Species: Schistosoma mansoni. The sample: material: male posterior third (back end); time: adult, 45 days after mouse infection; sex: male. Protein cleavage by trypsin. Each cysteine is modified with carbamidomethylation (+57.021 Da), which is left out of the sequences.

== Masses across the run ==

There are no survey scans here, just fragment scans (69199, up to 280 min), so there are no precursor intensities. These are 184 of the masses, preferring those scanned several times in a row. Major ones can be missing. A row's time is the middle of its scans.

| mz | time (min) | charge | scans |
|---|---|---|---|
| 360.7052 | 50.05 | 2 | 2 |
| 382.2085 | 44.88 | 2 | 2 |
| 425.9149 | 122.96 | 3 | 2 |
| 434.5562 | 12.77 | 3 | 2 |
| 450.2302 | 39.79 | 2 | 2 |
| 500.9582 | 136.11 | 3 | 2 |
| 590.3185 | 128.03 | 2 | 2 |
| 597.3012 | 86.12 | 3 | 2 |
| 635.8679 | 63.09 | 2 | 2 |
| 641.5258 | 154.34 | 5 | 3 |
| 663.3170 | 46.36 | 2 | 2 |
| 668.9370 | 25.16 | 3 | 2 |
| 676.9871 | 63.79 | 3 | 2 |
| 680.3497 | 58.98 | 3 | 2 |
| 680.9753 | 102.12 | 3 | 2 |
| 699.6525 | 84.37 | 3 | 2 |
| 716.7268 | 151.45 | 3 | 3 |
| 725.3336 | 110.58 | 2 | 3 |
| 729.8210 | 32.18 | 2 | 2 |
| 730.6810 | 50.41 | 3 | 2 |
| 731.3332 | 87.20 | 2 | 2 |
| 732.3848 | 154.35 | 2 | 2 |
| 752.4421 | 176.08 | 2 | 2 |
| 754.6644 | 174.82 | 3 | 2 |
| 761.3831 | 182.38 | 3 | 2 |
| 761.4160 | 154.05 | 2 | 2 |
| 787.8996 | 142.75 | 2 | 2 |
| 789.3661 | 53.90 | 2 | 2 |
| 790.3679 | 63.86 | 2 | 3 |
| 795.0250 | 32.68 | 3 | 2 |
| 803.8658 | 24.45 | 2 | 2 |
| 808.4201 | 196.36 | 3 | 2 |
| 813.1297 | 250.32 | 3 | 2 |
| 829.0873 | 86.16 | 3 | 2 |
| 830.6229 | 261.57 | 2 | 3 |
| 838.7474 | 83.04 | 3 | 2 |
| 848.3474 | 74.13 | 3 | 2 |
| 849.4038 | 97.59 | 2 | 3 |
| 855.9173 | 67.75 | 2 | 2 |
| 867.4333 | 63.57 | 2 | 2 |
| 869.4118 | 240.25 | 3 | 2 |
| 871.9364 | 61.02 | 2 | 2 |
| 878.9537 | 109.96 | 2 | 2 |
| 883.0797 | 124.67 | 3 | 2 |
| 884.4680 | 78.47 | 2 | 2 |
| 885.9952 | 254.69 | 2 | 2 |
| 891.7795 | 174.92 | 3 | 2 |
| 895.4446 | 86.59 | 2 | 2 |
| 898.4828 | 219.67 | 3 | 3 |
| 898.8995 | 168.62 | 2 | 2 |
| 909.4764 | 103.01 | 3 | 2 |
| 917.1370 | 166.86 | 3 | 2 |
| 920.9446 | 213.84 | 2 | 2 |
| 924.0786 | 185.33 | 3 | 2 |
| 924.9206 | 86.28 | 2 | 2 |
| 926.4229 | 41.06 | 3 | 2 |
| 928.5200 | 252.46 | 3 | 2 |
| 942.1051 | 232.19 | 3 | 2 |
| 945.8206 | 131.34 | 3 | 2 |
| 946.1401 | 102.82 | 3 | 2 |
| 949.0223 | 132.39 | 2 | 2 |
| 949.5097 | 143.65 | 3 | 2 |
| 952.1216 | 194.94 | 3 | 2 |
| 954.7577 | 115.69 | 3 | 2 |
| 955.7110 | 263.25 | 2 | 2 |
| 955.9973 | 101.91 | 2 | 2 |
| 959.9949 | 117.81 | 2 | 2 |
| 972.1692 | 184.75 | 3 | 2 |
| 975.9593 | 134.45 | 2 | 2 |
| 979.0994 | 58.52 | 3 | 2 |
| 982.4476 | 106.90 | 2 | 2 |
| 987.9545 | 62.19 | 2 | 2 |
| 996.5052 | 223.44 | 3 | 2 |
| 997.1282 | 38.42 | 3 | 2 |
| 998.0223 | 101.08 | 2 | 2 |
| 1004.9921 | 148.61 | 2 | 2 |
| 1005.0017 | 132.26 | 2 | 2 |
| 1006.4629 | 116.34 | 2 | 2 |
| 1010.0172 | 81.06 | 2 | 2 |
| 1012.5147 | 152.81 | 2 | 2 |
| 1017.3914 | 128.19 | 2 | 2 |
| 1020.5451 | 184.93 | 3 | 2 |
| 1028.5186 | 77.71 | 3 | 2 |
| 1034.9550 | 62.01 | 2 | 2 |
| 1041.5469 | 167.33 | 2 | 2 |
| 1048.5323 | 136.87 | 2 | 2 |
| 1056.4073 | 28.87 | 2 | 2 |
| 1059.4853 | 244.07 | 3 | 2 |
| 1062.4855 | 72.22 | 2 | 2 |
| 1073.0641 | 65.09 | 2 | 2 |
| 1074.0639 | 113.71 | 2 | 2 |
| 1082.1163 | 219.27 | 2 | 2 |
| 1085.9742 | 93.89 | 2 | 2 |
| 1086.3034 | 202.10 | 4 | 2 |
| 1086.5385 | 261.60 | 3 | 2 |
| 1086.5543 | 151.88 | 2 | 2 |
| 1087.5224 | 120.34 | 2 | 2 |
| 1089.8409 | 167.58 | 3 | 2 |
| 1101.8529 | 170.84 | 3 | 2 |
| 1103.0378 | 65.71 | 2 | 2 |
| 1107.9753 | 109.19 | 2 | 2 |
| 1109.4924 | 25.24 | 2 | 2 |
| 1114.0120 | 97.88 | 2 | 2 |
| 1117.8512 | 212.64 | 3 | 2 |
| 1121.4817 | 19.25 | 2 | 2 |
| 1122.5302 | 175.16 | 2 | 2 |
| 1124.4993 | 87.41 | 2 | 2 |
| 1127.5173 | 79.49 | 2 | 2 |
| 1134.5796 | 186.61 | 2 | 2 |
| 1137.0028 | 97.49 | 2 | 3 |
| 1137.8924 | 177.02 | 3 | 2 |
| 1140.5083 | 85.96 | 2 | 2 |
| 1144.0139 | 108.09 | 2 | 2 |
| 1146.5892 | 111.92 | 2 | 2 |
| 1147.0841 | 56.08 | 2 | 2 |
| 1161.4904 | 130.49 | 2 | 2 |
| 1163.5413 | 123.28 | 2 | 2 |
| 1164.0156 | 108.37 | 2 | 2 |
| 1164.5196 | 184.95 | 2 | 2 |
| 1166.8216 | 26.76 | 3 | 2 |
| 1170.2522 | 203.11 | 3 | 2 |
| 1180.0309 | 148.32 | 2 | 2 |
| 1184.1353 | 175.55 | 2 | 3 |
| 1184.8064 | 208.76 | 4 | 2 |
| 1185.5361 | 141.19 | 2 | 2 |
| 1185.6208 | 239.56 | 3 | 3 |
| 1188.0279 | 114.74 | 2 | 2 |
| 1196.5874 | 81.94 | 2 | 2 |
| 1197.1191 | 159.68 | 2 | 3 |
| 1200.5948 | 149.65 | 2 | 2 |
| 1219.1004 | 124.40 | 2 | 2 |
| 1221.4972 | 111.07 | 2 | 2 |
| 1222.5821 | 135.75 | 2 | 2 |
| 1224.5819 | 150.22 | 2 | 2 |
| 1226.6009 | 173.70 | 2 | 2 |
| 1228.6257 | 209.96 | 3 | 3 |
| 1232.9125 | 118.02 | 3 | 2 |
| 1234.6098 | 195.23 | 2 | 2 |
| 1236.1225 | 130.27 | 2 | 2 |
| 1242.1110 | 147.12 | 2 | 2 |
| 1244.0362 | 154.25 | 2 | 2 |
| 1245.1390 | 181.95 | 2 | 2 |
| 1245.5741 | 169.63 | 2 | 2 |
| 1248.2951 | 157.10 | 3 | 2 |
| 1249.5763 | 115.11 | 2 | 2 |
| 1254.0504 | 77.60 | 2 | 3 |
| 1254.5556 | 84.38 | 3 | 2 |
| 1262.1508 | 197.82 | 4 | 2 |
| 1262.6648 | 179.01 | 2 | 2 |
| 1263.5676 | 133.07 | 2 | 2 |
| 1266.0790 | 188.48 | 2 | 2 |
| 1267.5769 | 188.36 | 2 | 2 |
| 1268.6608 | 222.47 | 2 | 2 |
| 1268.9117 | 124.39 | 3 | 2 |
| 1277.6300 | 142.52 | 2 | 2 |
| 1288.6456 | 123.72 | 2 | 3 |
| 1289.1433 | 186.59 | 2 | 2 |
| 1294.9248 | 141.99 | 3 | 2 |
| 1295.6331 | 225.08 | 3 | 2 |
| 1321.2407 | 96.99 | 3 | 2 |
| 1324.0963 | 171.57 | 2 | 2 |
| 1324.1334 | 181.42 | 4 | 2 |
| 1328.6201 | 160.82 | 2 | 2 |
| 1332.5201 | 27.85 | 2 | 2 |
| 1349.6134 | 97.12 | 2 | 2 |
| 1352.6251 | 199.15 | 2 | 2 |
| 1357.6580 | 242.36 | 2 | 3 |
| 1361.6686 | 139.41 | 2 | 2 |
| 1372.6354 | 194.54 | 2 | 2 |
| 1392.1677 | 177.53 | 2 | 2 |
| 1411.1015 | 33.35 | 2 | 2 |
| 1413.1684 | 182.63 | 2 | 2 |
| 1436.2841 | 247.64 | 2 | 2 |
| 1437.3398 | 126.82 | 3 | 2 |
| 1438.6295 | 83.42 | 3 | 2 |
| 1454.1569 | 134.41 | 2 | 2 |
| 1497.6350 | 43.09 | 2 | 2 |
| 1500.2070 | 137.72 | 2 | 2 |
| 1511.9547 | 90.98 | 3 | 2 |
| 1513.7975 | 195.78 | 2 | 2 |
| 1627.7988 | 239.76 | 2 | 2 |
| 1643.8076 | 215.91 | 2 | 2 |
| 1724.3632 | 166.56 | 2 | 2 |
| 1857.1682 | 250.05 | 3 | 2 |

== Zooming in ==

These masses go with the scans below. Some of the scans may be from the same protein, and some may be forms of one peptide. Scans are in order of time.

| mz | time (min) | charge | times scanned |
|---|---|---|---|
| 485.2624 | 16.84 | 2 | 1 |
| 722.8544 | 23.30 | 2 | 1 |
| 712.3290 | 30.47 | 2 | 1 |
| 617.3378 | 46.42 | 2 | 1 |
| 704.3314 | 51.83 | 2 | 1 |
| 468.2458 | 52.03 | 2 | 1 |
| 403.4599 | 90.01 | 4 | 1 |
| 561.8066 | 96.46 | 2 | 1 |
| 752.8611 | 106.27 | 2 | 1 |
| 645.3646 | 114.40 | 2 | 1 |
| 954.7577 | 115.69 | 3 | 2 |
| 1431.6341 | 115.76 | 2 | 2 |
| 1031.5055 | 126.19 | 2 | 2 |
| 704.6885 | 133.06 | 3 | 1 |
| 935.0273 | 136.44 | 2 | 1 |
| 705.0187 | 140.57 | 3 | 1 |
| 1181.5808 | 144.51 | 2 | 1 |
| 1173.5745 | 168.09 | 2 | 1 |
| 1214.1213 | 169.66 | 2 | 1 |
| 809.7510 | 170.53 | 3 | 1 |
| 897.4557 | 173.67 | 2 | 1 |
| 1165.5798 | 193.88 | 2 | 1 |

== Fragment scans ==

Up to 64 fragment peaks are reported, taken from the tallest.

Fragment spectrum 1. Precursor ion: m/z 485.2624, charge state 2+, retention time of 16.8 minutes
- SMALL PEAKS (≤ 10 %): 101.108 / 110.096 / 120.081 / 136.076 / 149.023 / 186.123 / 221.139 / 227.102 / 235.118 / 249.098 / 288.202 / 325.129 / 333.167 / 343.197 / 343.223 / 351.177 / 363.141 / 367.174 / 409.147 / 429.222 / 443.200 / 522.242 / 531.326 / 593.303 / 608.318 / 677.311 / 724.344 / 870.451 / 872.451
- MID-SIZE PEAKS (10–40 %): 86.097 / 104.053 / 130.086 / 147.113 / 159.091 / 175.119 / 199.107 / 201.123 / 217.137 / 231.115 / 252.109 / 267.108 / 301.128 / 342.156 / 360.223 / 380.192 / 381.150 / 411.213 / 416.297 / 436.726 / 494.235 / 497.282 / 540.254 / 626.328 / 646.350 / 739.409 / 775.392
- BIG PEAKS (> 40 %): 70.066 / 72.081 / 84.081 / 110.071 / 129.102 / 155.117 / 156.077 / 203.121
Ion assignments:
y1	147.113
y3	360.223
y4	497.282
y5	626.328
y6	739.409
y7	870.451
b2	231.115
b6	724.344
y1-18	129.102
y1-17	130.086
y3-17	343.197
y5-18	608.318
a2	203.121
int HNV	351.177
int EHN-18	363.141
int IEH	380.192
int EHN	381.150
int IEHN	494.235
imm(V)	72.081
imm(K-17)	84.081
imm(L/I)	86.097
imm(K)	101.108
imm(M)	104.053
imm(H)	110.071
Rank 1: VMIEHNVK (very high)
Probably mixed in: VPEDDLKR (2+, m/z 486.26): y1 175.119, y3 416.297, y4 531.326, y5 646.350, y6 775.392, y7 872.451

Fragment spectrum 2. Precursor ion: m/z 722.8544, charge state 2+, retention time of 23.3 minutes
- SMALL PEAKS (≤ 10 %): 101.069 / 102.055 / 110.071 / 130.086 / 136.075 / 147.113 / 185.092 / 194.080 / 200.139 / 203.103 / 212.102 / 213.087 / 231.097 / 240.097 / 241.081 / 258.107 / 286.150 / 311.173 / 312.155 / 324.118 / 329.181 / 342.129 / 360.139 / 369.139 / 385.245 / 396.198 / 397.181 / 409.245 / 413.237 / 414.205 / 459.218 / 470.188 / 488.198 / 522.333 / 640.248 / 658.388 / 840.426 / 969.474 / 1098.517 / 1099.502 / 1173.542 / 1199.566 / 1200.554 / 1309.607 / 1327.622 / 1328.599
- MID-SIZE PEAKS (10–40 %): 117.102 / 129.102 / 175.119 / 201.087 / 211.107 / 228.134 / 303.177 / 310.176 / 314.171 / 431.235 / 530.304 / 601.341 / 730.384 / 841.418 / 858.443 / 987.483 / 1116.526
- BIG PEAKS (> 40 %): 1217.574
Ion assignments:
y1	175.119
y2	303.177
y3	431.235
y4	530.304
y5	601.341
y6	730.384
y7	858.443
y8	987.483
y9	1116.526
y10	1217.574
b2	228.134
b3	329.181
y2-17	286.150
y3-17	414.205
y7-18	840.426
y7-17	841.418
y8-18	969.474
y9-18	1098.517
y9-17	1099.502
y10-18	1199.566
y10-17	1200.554
y11-18	1327.622
y11-17	1328.599
b2-17	211.107
b3-18	311.173
b3-17	312.155
a2	200.139
int EA	201.087
int TE-28	203.103
int TE-18	213.087
int TE	231.097
int EQ-18	240.097
int EQ	258.107
int TEE-18	342.129
int TEE	360.139
int QTEE	488.198
imm(E)	102.055
Rank 1: VQTEEQEAVQQR (very high)

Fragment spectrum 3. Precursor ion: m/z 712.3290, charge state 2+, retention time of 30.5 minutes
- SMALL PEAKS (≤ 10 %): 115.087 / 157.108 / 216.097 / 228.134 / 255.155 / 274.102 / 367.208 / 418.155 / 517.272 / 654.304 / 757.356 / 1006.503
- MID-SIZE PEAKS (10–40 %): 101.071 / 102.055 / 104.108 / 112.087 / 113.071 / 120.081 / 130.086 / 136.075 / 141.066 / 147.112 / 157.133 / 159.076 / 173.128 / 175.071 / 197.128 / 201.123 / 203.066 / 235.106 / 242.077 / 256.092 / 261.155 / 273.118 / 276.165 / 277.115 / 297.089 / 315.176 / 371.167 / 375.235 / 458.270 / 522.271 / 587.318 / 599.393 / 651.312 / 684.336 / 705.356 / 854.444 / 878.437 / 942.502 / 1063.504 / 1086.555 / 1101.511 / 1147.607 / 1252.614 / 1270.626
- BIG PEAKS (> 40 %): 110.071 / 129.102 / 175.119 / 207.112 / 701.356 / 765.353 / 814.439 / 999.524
Ion assignments:
y1	175.119
y2	276.165
y3	375.235
y4	522.271
y5	651.312
y6	765.353
y7	878.437
y8	1006.503
y9	1063.504
b2	159.076
b3	274.102
b5	418.155
y1-18	157.108
y4-64	458.270
y6-64	701.356
y7-64	814.439
y8-64	942.502
y9-64	999.524
y10-64	1086.555
b2-18	141.066
b3-18	256.092
int SGQ	273.118
imm(Q)	101.071
imm(E)	102.055
imm(R-17)	112.087
Rank 1: GTDSGQINEM[Oxidation]VTR (very high)

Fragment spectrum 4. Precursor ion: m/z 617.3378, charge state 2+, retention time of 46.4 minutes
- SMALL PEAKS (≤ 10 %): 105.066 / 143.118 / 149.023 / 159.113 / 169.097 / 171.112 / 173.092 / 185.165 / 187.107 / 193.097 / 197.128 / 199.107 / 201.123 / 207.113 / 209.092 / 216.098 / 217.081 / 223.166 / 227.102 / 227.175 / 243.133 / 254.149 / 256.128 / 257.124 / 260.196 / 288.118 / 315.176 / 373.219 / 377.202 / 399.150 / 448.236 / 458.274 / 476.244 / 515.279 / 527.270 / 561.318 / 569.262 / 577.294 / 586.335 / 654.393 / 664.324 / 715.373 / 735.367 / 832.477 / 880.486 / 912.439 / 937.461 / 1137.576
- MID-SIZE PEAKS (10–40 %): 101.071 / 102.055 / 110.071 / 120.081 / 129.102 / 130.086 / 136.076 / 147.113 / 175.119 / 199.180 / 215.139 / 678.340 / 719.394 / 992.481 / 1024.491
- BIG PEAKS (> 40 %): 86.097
Ion assignments:
y1	147.113
y3	377.202
y4	448.236
y5	561.318
y7	719.394
y8	832.477
b2	187.107
b5	515.279
y1-18	129.102
y1-17	130.086
b2-18	169.097
b3-18	256.128
a2	159.113
imm(L/I)	86.097
imm(Q)	101.071
imm(E)	102.055
Rank 1: VSSQIGTLATEK (very high)
Probably mixed in: IIEATDAISTTAHSHQR (3+, m/z 617.65): y1 175.119, b2 227.175, y4 527.270, y5 664.324, y6 735.367, y8 937.461, y9 1024.491, y10 1137.576

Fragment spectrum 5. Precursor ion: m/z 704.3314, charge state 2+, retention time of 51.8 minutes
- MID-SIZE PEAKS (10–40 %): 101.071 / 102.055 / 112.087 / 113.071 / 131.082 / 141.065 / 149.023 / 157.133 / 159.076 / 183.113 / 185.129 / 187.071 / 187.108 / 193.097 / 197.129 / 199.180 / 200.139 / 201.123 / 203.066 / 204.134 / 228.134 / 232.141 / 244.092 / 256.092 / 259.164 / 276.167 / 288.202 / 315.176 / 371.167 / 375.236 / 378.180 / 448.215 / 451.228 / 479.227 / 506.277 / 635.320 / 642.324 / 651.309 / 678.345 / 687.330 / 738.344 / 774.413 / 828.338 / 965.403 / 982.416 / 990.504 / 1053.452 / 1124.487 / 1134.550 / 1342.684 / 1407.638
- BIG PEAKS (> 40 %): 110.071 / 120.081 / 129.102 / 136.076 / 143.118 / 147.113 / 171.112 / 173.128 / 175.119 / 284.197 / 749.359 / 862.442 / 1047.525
Relative to scan 3, this peptide measures about 16.00 Da lighter. Recurring here: that scan's b2, y1, y2 and y3. Shifted by that mass: scan 3's y4 to 506.277, y5 to 635.320, y6 to 749.359, y7 to 862.442, y8 to 990.504.
Ion assignments:
y1	175.119
y2	276.167
y3	375.236
y4	506.277
y5	635.320
y6	749.359
y7	862.442
y8	990.504
y9	1047.525
y10	1134.550
b2	159.076
b2-18	141.065
b3-18	256.092
a2	131.082
imm(Q)	101.071
imm(E)	102.055
imm(R-17)	112.087
Rank 1: GTDSGQINEMVTR (very high)

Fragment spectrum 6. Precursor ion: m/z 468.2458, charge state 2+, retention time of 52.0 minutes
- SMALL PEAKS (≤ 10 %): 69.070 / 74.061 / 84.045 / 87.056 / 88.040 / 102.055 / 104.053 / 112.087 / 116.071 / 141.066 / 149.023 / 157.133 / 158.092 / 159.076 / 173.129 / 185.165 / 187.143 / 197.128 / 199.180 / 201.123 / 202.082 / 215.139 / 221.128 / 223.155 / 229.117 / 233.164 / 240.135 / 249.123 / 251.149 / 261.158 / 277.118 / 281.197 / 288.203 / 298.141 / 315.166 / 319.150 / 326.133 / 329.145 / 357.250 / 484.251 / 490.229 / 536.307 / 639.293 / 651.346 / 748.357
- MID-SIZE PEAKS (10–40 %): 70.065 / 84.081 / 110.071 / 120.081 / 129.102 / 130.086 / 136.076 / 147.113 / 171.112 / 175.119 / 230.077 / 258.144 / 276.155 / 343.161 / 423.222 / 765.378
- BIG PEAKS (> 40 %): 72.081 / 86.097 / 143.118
Ion assignments:
y1	147.113
y2	276.155
y3	423.222
y4	536.307
y6	765.378
b2	171.112
y1-18	129.102
y1-17	130.086
y2-18	258.144
y6-17	748.357
a2	143.118
int DI-28	201.123
int ND-28	202.082
int DI	229.117
int ND	230.077
int IF-28	233.164
int FE-28	249.123
int IF	261.158
int FE	277.118
int VND	329.145
int NDI	343.161
int NDIF	490.229
imm(V)	72.081
imm(E-18)	84.045
imm(K-17)	84.081
imm(L/I)	86.097
imm(N)	87.056
imm(D)	88.040
imm(E)	102.055
imm(F)	120.081
Rank 1: AVNDIFEK (very high)

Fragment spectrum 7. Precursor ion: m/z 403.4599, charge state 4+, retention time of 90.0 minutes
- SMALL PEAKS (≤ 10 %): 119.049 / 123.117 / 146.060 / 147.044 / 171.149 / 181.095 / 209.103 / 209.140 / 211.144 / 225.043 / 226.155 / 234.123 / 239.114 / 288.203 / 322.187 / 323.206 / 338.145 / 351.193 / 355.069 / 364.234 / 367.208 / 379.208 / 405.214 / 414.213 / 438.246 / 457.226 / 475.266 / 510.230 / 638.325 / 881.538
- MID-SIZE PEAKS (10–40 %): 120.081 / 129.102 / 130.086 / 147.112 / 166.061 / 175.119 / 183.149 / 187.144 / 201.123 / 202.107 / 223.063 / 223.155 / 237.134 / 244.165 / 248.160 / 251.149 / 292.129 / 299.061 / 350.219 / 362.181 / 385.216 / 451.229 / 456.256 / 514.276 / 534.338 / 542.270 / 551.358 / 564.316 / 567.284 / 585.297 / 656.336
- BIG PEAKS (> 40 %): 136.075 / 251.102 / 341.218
Ion assignments:
y1	147.112
y2	248.160
y3	385.216
y4	456.256
y5	585.297
y6	656.336
y1-18	129.102
y1-17	130.086
y3-18	367.208
y4-18	438.246
y5-18	567.284
y6-18	638.325
a2	251.102
int EAH	338.145
int IHV	350.219
int YIH	414.213
int HVVD	451.229
imm(Y)	136.075
Rank 1: DYIHVVDLAEAHTK (high)

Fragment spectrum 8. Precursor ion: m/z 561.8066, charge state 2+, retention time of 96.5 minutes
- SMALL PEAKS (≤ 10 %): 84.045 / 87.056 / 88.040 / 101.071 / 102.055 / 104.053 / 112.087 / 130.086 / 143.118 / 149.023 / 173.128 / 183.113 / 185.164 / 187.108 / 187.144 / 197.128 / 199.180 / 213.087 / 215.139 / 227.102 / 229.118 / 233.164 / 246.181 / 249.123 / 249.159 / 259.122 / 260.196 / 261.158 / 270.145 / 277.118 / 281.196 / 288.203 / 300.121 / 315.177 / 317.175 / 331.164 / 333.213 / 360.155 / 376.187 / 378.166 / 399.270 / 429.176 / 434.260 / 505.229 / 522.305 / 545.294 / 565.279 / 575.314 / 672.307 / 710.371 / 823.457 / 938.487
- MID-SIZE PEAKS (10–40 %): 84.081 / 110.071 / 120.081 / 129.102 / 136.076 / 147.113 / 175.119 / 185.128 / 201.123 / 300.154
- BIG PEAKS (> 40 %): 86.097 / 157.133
Ion assignments:
y1	147.113
y2	246.181
y3	333.213
y4	434.260
y6	710.371
y7	823.457
y8	938.487
b2	185.128
b3	300.154
y1-18	129.102
y1-17	130.086
y5-18	545.294
a2	157.133
int SV	187.108
int ID-28	201.123
int ID	229.118
int LF-28	233.164
int FE-28	249.123
int LF	261.158
int FE	277.118
int FET-18	360.155
int DLF	376.187
int FET	378.166
int DLFE	505.229
imm(E-18)	84.045
imm(K-17)	84.081
imm(L/I)	86.097
imm(D)	88.040
imm(E)	102.055
imm(F)	120.081
Rank 1: AIDLFETSVK (very high)

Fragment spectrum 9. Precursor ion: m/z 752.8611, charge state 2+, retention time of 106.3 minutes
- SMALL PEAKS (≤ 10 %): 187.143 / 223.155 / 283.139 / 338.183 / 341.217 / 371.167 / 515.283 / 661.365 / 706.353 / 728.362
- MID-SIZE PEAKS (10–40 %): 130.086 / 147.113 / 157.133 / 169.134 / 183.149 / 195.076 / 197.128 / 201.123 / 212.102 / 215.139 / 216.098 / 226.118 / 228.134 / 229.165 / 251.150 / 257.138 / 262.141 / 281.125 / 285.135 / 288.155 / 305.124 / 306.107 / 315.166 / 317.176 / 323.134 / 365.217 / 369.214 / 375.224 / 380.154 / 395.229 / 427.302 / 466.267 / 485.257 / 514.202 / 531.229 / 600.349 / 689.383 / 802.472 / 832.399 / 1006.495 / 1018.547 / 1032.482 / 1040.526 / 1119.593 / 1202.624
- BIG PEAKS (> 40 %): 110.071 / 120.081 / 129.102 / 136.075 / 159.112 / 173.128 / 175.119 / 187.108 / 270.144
Ion assignments:
y4	531.229
y7	832.399
b2	212.102
y4-17	514.202
b2-17	195.076
b3-17	323.134
b4-17	380.154
int PQG	283.139
int SIH	338.183
imm(H)	110.071
imm(F)	120.081
imm(Y)	136.075
Rank 1: NPQGYLTSIHFNN (high)
Probably mixed in: SVTVTSELNTVIDK (2+, m/z 753.41): y1 147.113, b2 187.108, y2 262.141, b3 288.155, y3 375.224, y6 689.383, y7 802.472, y9 1018.547, y10 1119.593

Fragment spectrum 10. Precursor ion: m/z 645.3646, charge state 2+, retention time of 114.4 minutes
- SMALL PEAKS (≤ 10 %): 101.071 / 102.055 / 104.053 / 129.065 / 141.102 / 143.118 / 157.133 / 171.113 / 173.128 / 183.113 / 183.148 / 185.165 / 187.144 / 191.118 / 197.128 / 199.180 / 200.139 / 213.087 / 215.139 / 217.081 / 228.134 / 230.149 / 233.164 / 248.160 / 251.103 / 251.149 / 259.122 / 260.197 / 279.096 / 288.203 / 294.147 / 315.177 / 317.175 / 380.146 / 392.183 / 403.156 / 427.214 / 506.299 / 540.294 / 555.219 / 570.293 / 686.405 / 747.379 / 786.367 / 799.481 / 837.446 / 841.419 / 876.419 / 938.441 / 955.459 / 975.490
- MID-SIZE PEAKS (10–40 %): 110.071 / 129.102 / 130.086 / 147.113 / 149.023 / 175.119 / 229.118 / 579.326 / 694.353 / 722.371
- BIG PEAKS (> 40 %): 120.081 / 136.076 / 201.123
Ion assignments:
y1	147.113
y2	260.197
y7	799.481
b2	229.118
b3	392.183
y1-18	129.102
y1-17	130.086
a2	201.123
int DY-28	251.103
int IH	251.149
int DY	279.096
imm(H)	110.071
imm(F)	120.081
imm(Y)	136.076
Rank 1: IDYVIHFAALK (very high)
Probably mixed in: DGYNFDGYALR (2+, m/z 645.79): y1 175.119, y2 288.203, y5 579.326, y6 694.353, y7 841.419, y8 955.459

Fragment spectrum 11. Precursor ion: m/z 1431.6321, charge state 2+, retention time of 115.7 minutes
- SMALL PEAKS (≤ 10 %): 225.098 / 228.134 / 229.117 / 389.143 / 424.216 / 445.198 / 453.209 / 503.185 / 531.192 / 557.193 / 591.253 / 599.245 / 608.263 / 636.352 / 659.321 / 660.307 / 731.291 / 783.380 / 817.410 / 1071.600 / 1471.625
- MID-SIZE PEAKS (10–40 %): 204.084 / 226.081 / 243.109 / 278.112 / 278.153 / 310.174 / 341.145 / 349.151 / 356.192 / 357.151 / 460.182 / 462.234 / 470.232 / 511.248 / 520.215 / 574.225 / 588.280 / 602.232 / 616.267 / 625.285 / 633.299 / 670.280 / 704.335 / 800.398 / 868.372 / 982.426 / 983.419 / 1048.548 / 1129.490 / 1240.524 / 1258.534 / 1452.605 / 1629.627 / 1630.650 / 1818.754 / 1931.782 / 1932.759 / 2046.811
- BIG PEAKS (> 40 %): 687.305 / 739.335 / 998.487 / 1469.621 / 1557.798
Ion assignments:
y2	310.174
y3	424.216
y4	511.248
y5	625.285
y6	739.335
y7	868.372
y8	982.426
y9	1129.490
y12	1469.621
y16	1932.759
b2	228.134
b3	356.192
b4	470.232
b5	633.299
b6	704.335
b7	817.410
y5-17	608.263
y10-17	1240.524
y12-17	1452.605
b4-17	453.209
b5-17	616.267
b6-17	687.305
b7-17	800.398
int ID	229.117
int NQ	243.109
int NY	278.112
int PDQ	341.145
int NYA	349.151
int NQN	357.151
int NYAI	462.234
int NQNY	520.215
int PDQFNE	731.291
Rank 1: LNQNYAIIDSTCPDQFNENNSNYK (very high)

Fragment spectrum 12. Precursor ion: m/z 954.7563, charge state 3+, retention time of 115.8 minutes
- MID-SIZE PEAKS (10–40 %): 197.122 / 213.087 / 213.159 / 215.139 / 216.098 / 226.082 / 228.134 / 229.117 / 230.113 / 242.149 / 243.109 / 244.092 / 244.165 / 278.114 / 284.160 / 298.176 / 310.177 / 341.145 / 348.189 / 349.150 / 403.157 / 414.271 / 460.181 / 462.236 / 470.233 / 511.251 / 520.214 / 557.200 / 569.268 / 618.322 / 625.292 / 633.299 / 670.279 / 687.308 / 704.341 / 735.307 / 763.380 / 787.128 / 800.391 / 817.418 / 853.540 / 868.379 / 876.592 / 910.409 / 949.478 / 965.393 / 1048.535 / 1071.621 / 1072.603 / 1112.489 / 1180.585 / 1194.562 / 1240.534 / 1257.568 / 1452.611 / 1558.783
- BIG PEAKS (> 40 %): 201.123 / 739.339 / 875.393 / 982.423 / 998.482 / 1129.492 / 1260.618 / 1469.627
Same neutral mass as scan 11, in a different charge state and at about the same time. Shared peaks include that scan's y2, y4, y5, y6, y7, y8, y9 and y12.
Ion assignments:
y2	310.177
y4	511.251
y5	625.292
y6	739.339
y7	868.379
y8	982.423
y9	1129.492
y10	1257.568
y12	1469.627
y12^2+	735.307
b2	228.134
b4	470.233
b5	633.299
b6	704.341
b7	817.418
y8-17	965.393
y10-17	1240.534
y12-17	1452.611
b6-17	687.308
b7-17	800.391
int ID-28	201.123
int PD	213.087
int DQ-28	216.098
int ID	229.117
int NQ	243.109
int DQ	244.092
int NY	278.114
int PDQ	341.145
int YAI	348.189
int NYA	349.150
int NYAI	462.236
int NQNY	520.214
Rank 1: LNQNYAIIDSTCPDQFNENNSNYK (very high)

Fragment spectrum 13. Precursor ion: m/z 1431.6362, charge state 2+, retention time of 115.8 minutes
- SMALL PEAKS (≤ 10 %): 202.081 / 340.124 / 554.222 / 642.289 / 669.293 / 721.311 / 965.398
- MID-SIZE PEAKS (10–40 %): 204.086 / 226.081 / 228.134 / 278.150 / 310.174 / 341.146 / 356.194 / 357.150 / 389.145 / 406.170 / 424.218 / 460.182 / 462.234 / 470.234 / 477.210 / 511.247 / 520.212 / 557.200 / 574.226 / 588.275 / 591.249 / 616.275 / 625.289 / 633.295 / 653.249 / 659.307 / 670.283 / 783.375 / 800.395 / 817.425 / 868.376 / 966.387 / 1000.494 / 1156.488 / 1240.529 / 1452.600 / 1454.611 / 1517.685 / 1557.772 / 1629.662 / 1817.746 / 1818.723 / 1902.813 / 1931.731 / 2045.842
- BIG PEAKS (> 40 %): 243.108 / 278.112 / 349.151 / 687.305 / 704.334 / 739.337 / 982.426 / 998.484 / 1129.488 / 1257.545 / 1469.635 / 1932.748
The same precursor as scan 11 and at about the same time. The peaks in common include scan 11's y4, y5, y6, y7, y8, y9, y12 and y16.
Ion assignments:
y2	310.174
y3	424.218
y4	511.247
y5	625.289
y6	739.337
y7	868.376
y8	982.426
y9	1129.488
y10	1257.545
y12	1469.635
y13	1629.662
y15	1817.746
y16	1932.748
y17	2045.842
b2	228.134
b3	356.194
b4	470.234
b5	633.295
b6	704.334
b7	817.425
y8-17	965.398
y10-17	1240.529
y12-17	1452.600
b5-17	616.275
b6-17	687.305
b7-17	800.395
int NS	202.081
int NQ	243.108
int NY	278.112
int PDQ	341.146
int NYA	349.151
int NQN	357.150
int QNY	406.170
int NYAI	462.234
int QNYA	477.210
int NQNY	520.212
Rank 1: LNQNYAIIDSTCPDQFNENNSNYK (very high)

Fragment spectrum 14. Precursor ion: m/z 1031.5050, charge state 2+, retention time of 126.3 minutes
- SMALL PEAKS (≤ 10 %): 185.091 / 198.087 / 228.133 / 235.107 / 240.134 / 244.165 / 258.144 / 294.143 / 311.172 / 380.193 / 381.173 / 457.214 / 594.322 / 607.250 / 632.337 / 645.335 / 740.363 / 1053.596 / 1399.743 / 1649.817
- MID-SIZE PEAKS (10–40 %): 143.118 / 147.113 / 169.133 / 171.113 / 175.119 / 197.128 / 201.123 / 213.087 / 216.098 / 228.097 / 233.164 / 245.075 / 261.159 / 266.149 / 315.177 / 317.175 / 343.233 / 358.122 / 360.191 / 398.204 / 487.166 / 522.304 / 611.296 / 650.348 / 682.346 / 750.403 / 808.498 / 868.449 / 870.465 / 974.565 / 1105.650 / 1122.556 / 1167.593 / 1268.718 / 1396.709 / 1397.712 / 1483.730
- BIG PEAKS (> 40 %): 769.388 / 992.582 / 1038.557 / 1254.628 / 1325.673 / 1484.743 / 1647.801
Ion assignments:
y1	175.119
y6	682.346
y7	769.388
y8	868.449
y10	1038.557
y11	1167.593
y12	1254.628
y13	1325.673
y14	1396.709
y15	1483.730
b2	171.113
b3	258.144
b3-18	240.134
b5-18	398.204
a2	143.118
y14 iso1	1397.712
Rank 1: GISSAYSAASEGIVSGYSLSR (very high)

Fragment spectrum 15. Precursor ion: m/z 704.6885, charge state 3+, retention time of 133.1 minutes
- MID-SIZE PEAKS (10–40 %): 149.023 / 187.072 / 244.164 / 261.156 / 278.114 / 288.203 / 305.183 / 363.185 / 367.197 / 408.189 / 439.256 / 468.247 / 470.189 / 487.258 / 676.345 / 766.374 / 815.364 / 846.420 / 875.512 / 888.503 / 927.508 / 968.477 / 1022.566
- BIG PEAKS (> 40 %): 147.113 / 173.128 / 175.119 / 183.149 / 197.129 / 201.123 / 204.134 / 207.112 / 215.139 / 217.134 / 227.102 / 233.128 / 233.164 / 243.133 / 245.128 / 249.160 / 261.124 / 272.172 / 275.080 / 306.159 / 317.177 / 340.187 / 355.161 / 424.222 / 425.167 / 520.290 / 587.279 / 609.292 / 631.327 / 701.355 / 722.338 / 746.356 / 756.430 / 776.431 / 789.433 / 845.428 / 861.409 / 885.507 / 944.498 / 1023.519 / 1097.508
Ion assignments:
y1	147.113
y5	609.292
y6	746.356
y7	845.428
y8	944.498
b2	245.128
b3	408.189
a2	217.134
Rank 1: FPYIFSENGLVVHNYGQK (high)

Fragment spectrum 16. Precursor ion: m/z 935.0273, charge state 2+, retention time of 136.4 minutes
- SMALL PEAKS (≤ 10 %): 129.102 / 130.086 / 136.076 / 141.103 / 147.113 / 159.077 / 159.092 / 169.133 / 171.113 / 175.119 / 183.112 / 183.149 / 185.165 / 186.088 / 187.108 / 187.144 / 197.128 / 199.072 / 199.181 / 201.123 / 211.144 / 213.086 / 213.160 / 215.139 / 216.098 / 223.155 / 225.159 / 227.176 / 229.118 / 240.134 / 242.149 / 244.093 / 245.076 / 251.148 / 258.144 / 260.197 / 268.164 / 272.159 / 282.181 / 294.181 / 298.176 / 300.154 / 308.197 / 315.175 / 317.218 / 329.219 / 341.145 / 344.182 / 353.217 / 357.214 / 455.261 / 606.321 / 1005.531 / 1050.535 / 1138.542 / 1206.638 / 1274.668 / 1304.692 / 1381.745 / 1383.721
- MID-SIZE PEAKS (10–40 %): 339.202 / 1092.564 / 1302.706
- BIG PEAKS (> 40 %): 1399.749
Ion assignments:
y1	175.119
y6	606.321
y10	1005.531
y11	1092.564
y13	1302.706
y14	1399.749
b2	171.113
y14-18	1381.745
b4-18	353.217
int SA	159.077
int VP-28	169.133
int IS-18	183.112
int PL-28	183.149
int SV	187.108
int VP	197.128
int IS	201.123
int PL	211.144
int SQ	216.098
int GIS-18	240.134
int QL	242.149
int GIS	258.144
int LSA	272.159
int VPP	294.181
int PLS	298.176
int PPL	308.197
int GISV	357.214
Rank 1: IGISVPPLSASQLASSSVR (high)

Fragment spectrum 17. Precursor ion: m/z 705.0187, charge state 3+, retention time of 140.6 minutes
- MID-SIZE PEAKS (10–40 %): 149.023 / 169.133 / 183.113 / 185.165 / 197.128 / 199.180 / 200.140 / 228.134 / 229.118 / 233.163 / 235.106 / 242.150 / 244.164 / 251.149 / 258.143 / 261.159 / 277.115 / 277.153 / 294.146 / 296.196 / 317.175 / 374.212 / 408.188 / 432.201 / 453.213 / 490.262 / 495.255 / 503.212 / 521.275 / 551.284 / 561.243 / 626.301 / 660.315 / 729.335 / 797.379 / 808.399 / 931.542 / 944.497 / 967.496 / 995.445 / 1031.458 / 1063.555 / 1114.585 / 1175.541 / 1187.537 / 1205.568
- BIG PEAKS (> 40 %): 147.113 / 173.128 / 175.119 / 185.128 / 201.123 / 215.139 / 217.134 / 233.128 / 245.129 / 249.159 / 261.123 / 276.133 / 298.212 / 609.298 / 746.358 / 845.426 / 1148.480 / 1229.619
Against scan 15, this peptide measures about 0.99 Da heavier. Shared peaks include that scan's b2, b3, y1, y5, y6, y7 and y8.
Ion assignments:
y1	147.113
y4	495.255
y5	609.298
y6	746.358
y7	845.426
y8	944.497
y11	1229.619
b2	245.129
b3	408.188
b4	521.275
y2-17	258.143
y6-17	729.335
a2	217.134
Rank 1: FPYIFSEN[Deamidated]GLVVHNYGQK (high)

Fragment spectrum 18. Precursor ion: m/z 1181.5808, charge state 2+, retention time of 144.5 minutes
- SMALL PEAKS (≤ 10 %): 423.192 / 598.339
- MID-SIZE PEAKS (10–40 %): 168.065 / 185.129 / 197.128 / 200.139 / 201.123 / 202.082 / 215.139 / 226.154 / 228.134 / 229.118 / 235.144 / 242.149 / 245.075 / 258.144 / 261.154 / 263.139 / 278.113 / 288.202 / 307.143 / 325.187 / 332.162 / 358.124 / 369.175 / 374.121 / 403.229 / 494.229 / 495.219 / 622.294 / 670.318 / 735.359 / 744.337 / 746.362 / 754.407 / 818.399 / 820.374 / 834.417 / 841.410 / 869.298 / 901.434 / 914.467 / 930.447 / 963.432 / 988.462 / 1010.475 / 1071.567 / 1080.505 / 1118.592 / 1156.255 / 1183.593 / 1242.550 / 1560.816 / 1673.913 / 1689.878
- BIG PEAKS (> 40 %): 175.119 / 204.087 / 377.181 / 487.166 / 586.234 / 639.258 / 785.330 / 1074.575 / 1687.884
Ion assignments:
y3	423.192
y4	494.229
y5	622.294
y6	735.359
y8	1010.475
b2	263.139
b3	377.181
y2-18	258.144
a2	235.144
Rank 1: VYNLGTGQGYSVLQM[Oxidation]IQAM[Oxidation]EK (high)

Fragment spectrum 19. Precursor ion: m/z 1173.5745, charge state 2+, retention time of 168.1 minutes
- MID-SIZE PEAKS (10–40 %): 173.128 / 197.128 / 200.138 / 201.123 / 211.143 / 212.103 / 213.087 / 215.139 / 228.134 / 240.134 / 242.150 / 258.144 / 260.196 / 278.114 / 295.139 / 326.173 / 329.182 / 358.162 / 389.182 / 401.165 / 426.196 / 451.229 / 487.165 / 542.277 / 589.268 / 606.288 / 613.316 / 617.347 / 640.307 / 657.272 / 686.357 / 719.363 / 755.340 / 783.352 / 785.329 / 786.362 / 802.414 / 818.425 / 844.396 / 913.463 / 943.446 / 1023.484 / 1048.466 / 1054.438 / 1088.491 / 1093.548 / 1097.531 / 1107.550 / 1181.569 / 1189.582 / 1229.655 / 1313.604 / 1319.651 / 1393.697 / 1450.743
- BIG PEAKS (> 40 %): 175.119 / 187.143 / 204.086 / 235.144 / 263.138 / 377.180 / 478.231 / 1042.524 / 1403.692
Relative to scan 18, the neutral mass is about 16.01 Da lighter. Shared peaks include scan 18's b2 and b3. Moved by the same mass: that scan's y5 to 606.288.
Ion assignments:
y4	478.231
y5	606.288
y9	1107.550
b2	263.138
b3	377.180
y2-18	258.144
y3-18	389.182
y5-17	589.268
y7-64	802.414
y10-17	1189.582
y11-64	1229.655
a2	235.144
int LGTG	329.182
Rank 1: VYNLGTGQGYSVLQM[Oxidation]IQAMEK (high)

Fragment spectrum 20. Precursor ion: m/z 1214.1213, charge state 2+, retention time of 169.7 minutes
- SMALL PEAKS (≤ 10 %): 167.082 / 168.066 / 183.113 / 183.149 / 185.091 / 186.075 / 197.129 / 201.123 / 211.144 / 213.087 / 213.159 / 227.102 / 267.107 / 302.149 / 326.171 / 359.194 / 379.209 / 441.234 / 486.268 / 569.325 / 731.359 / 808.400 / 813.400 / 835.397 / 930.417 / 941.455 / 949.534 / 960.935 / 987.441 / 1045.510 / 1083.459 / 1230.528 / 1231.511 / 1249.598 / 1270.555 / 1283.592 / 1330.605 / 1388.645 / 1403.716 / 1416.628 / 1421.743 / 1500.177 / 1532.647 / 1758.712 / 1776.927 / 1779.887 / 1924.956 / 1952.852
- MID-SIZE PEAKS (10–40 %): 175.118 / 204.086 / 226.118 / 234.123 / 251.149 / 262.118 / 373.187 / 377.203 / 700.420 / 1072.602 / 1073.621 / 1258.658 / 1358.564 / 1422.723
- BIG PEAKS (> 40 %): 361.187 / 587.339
Ion assignments:
y3	377.203
y5	587.339
y6	700.420
y9	1072.602
y11	1258.658
y12	1421.743
b2	262.118
b3	361.187
y3-18	359.194
y5-18	569.325
y12-18	1403.716
a2	234.123
int LS-18	183.113
int LP-28	183.149
int LS	201.123
int LP	211.144
int VL	213.159
int PQ	226.118
int EP	227.102
int PQF	373.187
int PLTE	441.234
int PQFL	486.268
Rank 1: NFVLSSSATVYGEPQFLPLTEK (high)

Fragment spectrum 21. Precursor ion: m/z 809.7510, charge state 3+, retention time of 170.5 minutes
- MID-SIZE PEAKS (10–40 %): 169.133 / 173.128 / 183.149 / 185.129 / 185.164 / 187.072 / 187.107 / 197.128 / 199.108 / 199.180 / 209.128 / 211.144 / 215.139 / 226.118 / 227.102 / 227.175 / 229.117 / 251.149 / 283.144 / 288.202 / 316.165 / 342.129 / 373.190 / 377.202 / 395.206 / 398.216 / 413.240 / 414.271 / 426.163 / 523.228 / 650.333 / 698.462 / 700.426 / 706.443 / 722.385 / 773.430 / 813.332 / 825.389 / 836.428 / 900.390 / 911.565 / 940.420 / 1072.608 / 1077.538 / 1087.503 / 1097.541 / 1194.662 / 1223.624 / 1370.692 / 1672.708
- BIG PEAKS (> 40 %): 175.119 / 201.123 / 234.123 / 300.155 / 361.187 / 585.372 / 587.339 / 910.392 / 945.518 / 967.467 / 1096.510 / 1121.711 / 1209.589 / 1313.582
The same neutral mass as scan 20, at another charge. Recurring here: scan 20's b3, y3, y5, y6 and y9.
Ion assignments:
y3	377.202
y5	587.339
y6	700.426
y9	1072.608
b3	361.187
b12-17	1209.589
a2	234.123
Rank 1: NFVLSSSATVYGEPQFLPLTEK (low)

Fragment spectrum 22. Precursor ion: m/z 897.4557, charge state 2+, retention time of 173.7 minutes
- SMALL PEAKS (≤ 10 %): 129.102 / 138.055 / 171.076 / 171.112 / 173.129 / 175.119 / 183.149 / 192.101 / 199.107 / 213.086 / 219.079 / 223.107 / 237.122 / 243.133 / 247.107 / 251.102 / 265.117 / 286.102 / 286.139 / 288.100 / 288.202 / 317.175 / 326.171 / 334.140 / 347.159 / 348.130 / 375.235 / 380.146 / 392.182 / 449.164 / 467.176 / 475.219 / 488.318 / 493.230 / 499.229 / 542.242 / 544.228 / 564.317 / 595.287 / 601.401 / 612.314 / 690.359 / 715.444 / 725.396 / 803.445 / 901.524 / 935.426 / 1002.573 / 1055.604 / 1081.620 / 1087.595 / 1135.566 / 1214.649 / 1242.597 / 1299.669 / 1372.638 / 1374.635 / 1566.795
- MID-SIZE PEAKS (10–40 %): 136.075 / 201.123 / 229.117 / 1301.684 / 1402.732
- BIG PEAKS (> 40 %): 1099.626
Ion assignments:
y1	175.119
y2	288.202
y3	375.235
y4	488.318
y5	601.401
y6	715.444
y7	901.524
y8	1002.573
y9	1099.626
y10	1214.649
y11	1301.684
y12	1402.732
b2	229.117
b3	392.182
b4	493.230
y9-18	1081.620
b4-18	475.219
a2	201.123
int PT-28	171.112
int PT	199.107
int DP	213.086
int YT-28	237.122
int YT-18	247.107
int YT	265.117
int YTSD	467.176
int PTWN	499.229
int PTWNI	612.314
int PTWNII	725.396
imm(Y)	136.075
Rank 1: DLYTSDPTWNIISLR (very high)

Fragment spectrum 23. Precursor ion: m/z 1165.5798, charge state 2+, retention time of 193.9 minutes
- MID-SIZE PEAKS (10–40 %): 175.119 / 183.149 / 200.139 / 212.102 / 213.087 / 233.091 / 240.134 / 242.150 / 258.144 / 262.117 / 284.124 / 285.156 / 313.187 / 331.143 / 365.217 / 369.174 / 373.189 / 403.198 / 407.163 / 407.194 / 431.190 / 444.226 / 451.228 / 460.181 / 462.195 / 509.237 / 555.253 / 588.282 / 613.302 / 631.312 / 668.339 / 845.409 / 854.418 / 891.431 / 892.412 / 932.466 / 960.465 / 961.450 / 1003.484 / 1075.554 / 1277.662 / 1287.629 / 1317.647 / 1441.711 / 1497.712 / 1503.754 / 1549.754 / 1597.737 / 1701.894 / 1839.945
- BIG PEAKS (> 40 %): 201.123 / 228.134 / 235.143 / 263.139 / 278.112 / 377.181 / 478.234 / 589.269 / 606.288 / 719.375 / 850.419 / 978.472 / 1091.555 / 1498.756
Relative to scan 19, this peptide measures about 15.99 Da lighter. Shared peaks include scan 19's b2, b3, y4 and y5. Shifted by that mass: scan 19's y9 to 1091.555.
Ion assignments:
y3	407.194
y4	478.234
y5	606.288
y6	719.375
y7	850.419
y8	978.472
y9	1091.555
y11	1277.662
b2	263.139
b3	377.181
y2-18	258.144
y5-18	588.282
y5-17	589.269
y8-18	960.465
y8-17	961.450
b6-17	631.312
a2	235.143
int NL-28	200.139
int NL	228.134
int LQ	242.150
int YN	278.112
int NLG	285.156
int IQA	313.187
int QAM	331.143
int LQM	373.189
int MIQA	444.226
int QAME	460.181
Rank 1: VYNLGTGQGYSVLQMIQAMEK (very high)

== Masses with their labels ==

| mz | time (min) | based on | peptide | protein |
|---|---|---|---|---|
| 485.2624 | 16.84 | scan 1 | VMIEHNVK | UDP-glucose 4-epimerase (G4VEM1) |
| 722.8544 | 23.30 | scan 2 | VQTEEQEAVQQR | Mitochondrial import receptor subunit TOM22 homolog (G4VLT9) |
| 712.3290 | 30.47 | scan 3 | GTDSGQINEM[Oxidation]VTR | Putative tetraspanin-CD63 receptor (A0A3Q0KN99) |
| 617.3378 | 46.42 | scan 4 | VSSQIGTLATEK | Phosphomannomutase (G4VLR0) |
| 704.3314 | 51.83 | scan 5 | GTDSGQINEMVTR | Putative tetraspanin-CD63 receptor (A0A3Q0KN99) |
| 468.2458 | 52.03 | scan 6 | AVNDIFEK | UDP-glucose 4-epimerase (G4VEM1) |
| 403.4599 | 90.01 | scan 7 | DYIHVVDLAEAHTK | UDP-glucose 4-epimerase (G4VEM1) |
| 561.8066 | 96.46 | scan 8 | AIDLFETSVK | Putative tetraspanin-CD63 receptor (A0A3Q0KN99) |
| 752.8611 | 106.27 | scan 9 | NPQGYLTSIHFNN | UDP-glucose 4-epimerase (G4VEM1) |
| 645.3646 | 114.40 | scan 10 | IDYVIHFAALK | UDP-glucose 4-epimerase (G4VEM1) |
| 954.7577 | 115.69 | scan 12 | LNQNYAIIDSTCPDQFNENNSNYK | Putative tetraspanin-CD63 receptor (A0A3Q0KN99) |
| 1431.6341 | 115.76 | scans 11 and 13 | LNQNYAIIDSTCPDQFNENNSNYK | Putative tetraspanin-CD63 receptor (A0A3Q0KN99) |
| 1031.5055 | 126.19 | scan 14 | GISSAYSAASEGIVSGYSLSR | Mitochondrial import receptor subunit TOM22 homolog (G4VLT9) |
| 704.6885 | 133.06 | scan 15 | FPYIFSENGLVVHNYGQK | Phosphomannomutase (G4VLR0) |
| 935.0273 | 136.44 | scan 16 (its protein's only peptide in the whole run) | IGISVPPLSASQLASSSVR | Transmembrane protein 65 (G4VPQ7) (rests on one peptide) |
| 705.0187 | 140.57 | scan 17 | FPYIFSEN[Deamidated]GLVVHNYGQK | Phosphomannomutase (G4VLR0) |
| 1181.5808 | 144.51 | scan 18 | VYNLGTGQGYSVLQM[Oxidation]IQAM[Oxidation]EK | UDP-glucose 4-epimerase (G4VEM1) |
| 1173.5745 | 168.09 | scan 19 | VYNLGTGQGYSVLQM[Oxidation]IQAMEK | UDP-glucose 4-epimerase (G4VEM1) |
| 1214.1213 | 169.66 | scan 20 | NFVLSSSATVYGEPQFLPLTEK | UDP-glucose 4-epimerase (G4VEM1) |
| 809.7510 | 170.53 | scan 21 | NFVLSSSATVYGEPQFLPLTEK (uncertain) | UDP-glucose 4-epimerase (G4VEM1), if the peptide is right |
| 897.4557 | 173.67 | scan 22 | DLYTSDPTWNIISLR | UDP-glucose 4-epimerase (G4VEM1) |
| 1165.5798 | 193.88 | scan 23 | VYNLGTGQGYSVLQMIQAMEK | UDP-glucose 4-epimerase (G4VEM1) |

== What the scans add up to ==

- Scans 1, 6, 7, 9, 10, 18, 19, 20, 22 and 23: 8 peptides of UDP-glucose 4-epimerase (G4VEM1). These scans cover residues 70-77, 80-90, 116-145, 168-182, 238-251, 264-284 and 338-350 of its 350 residues. Scan 21 may belong here too.
- Scans 2 and 14: 2 peptides of Mitochondrial import receptor subunit TOM22 homolog (G4VLT9). These scans cover residues 100-120 and 144-155 of its 186 residues.
- Scans 3, 5, 8, 11, 12 and 13: 3 peptides of Putative tetraspanin-CD63 receptor (A0A3Q0KN99). These scans cover residues 57-69, 139-148 and 210-233 of its 278 residues.
- Scans 4, 15 and 17: 2 peptides of Phosphomannomutase (G4VLR0). These scans cover residues 50-79 of its 245 residues.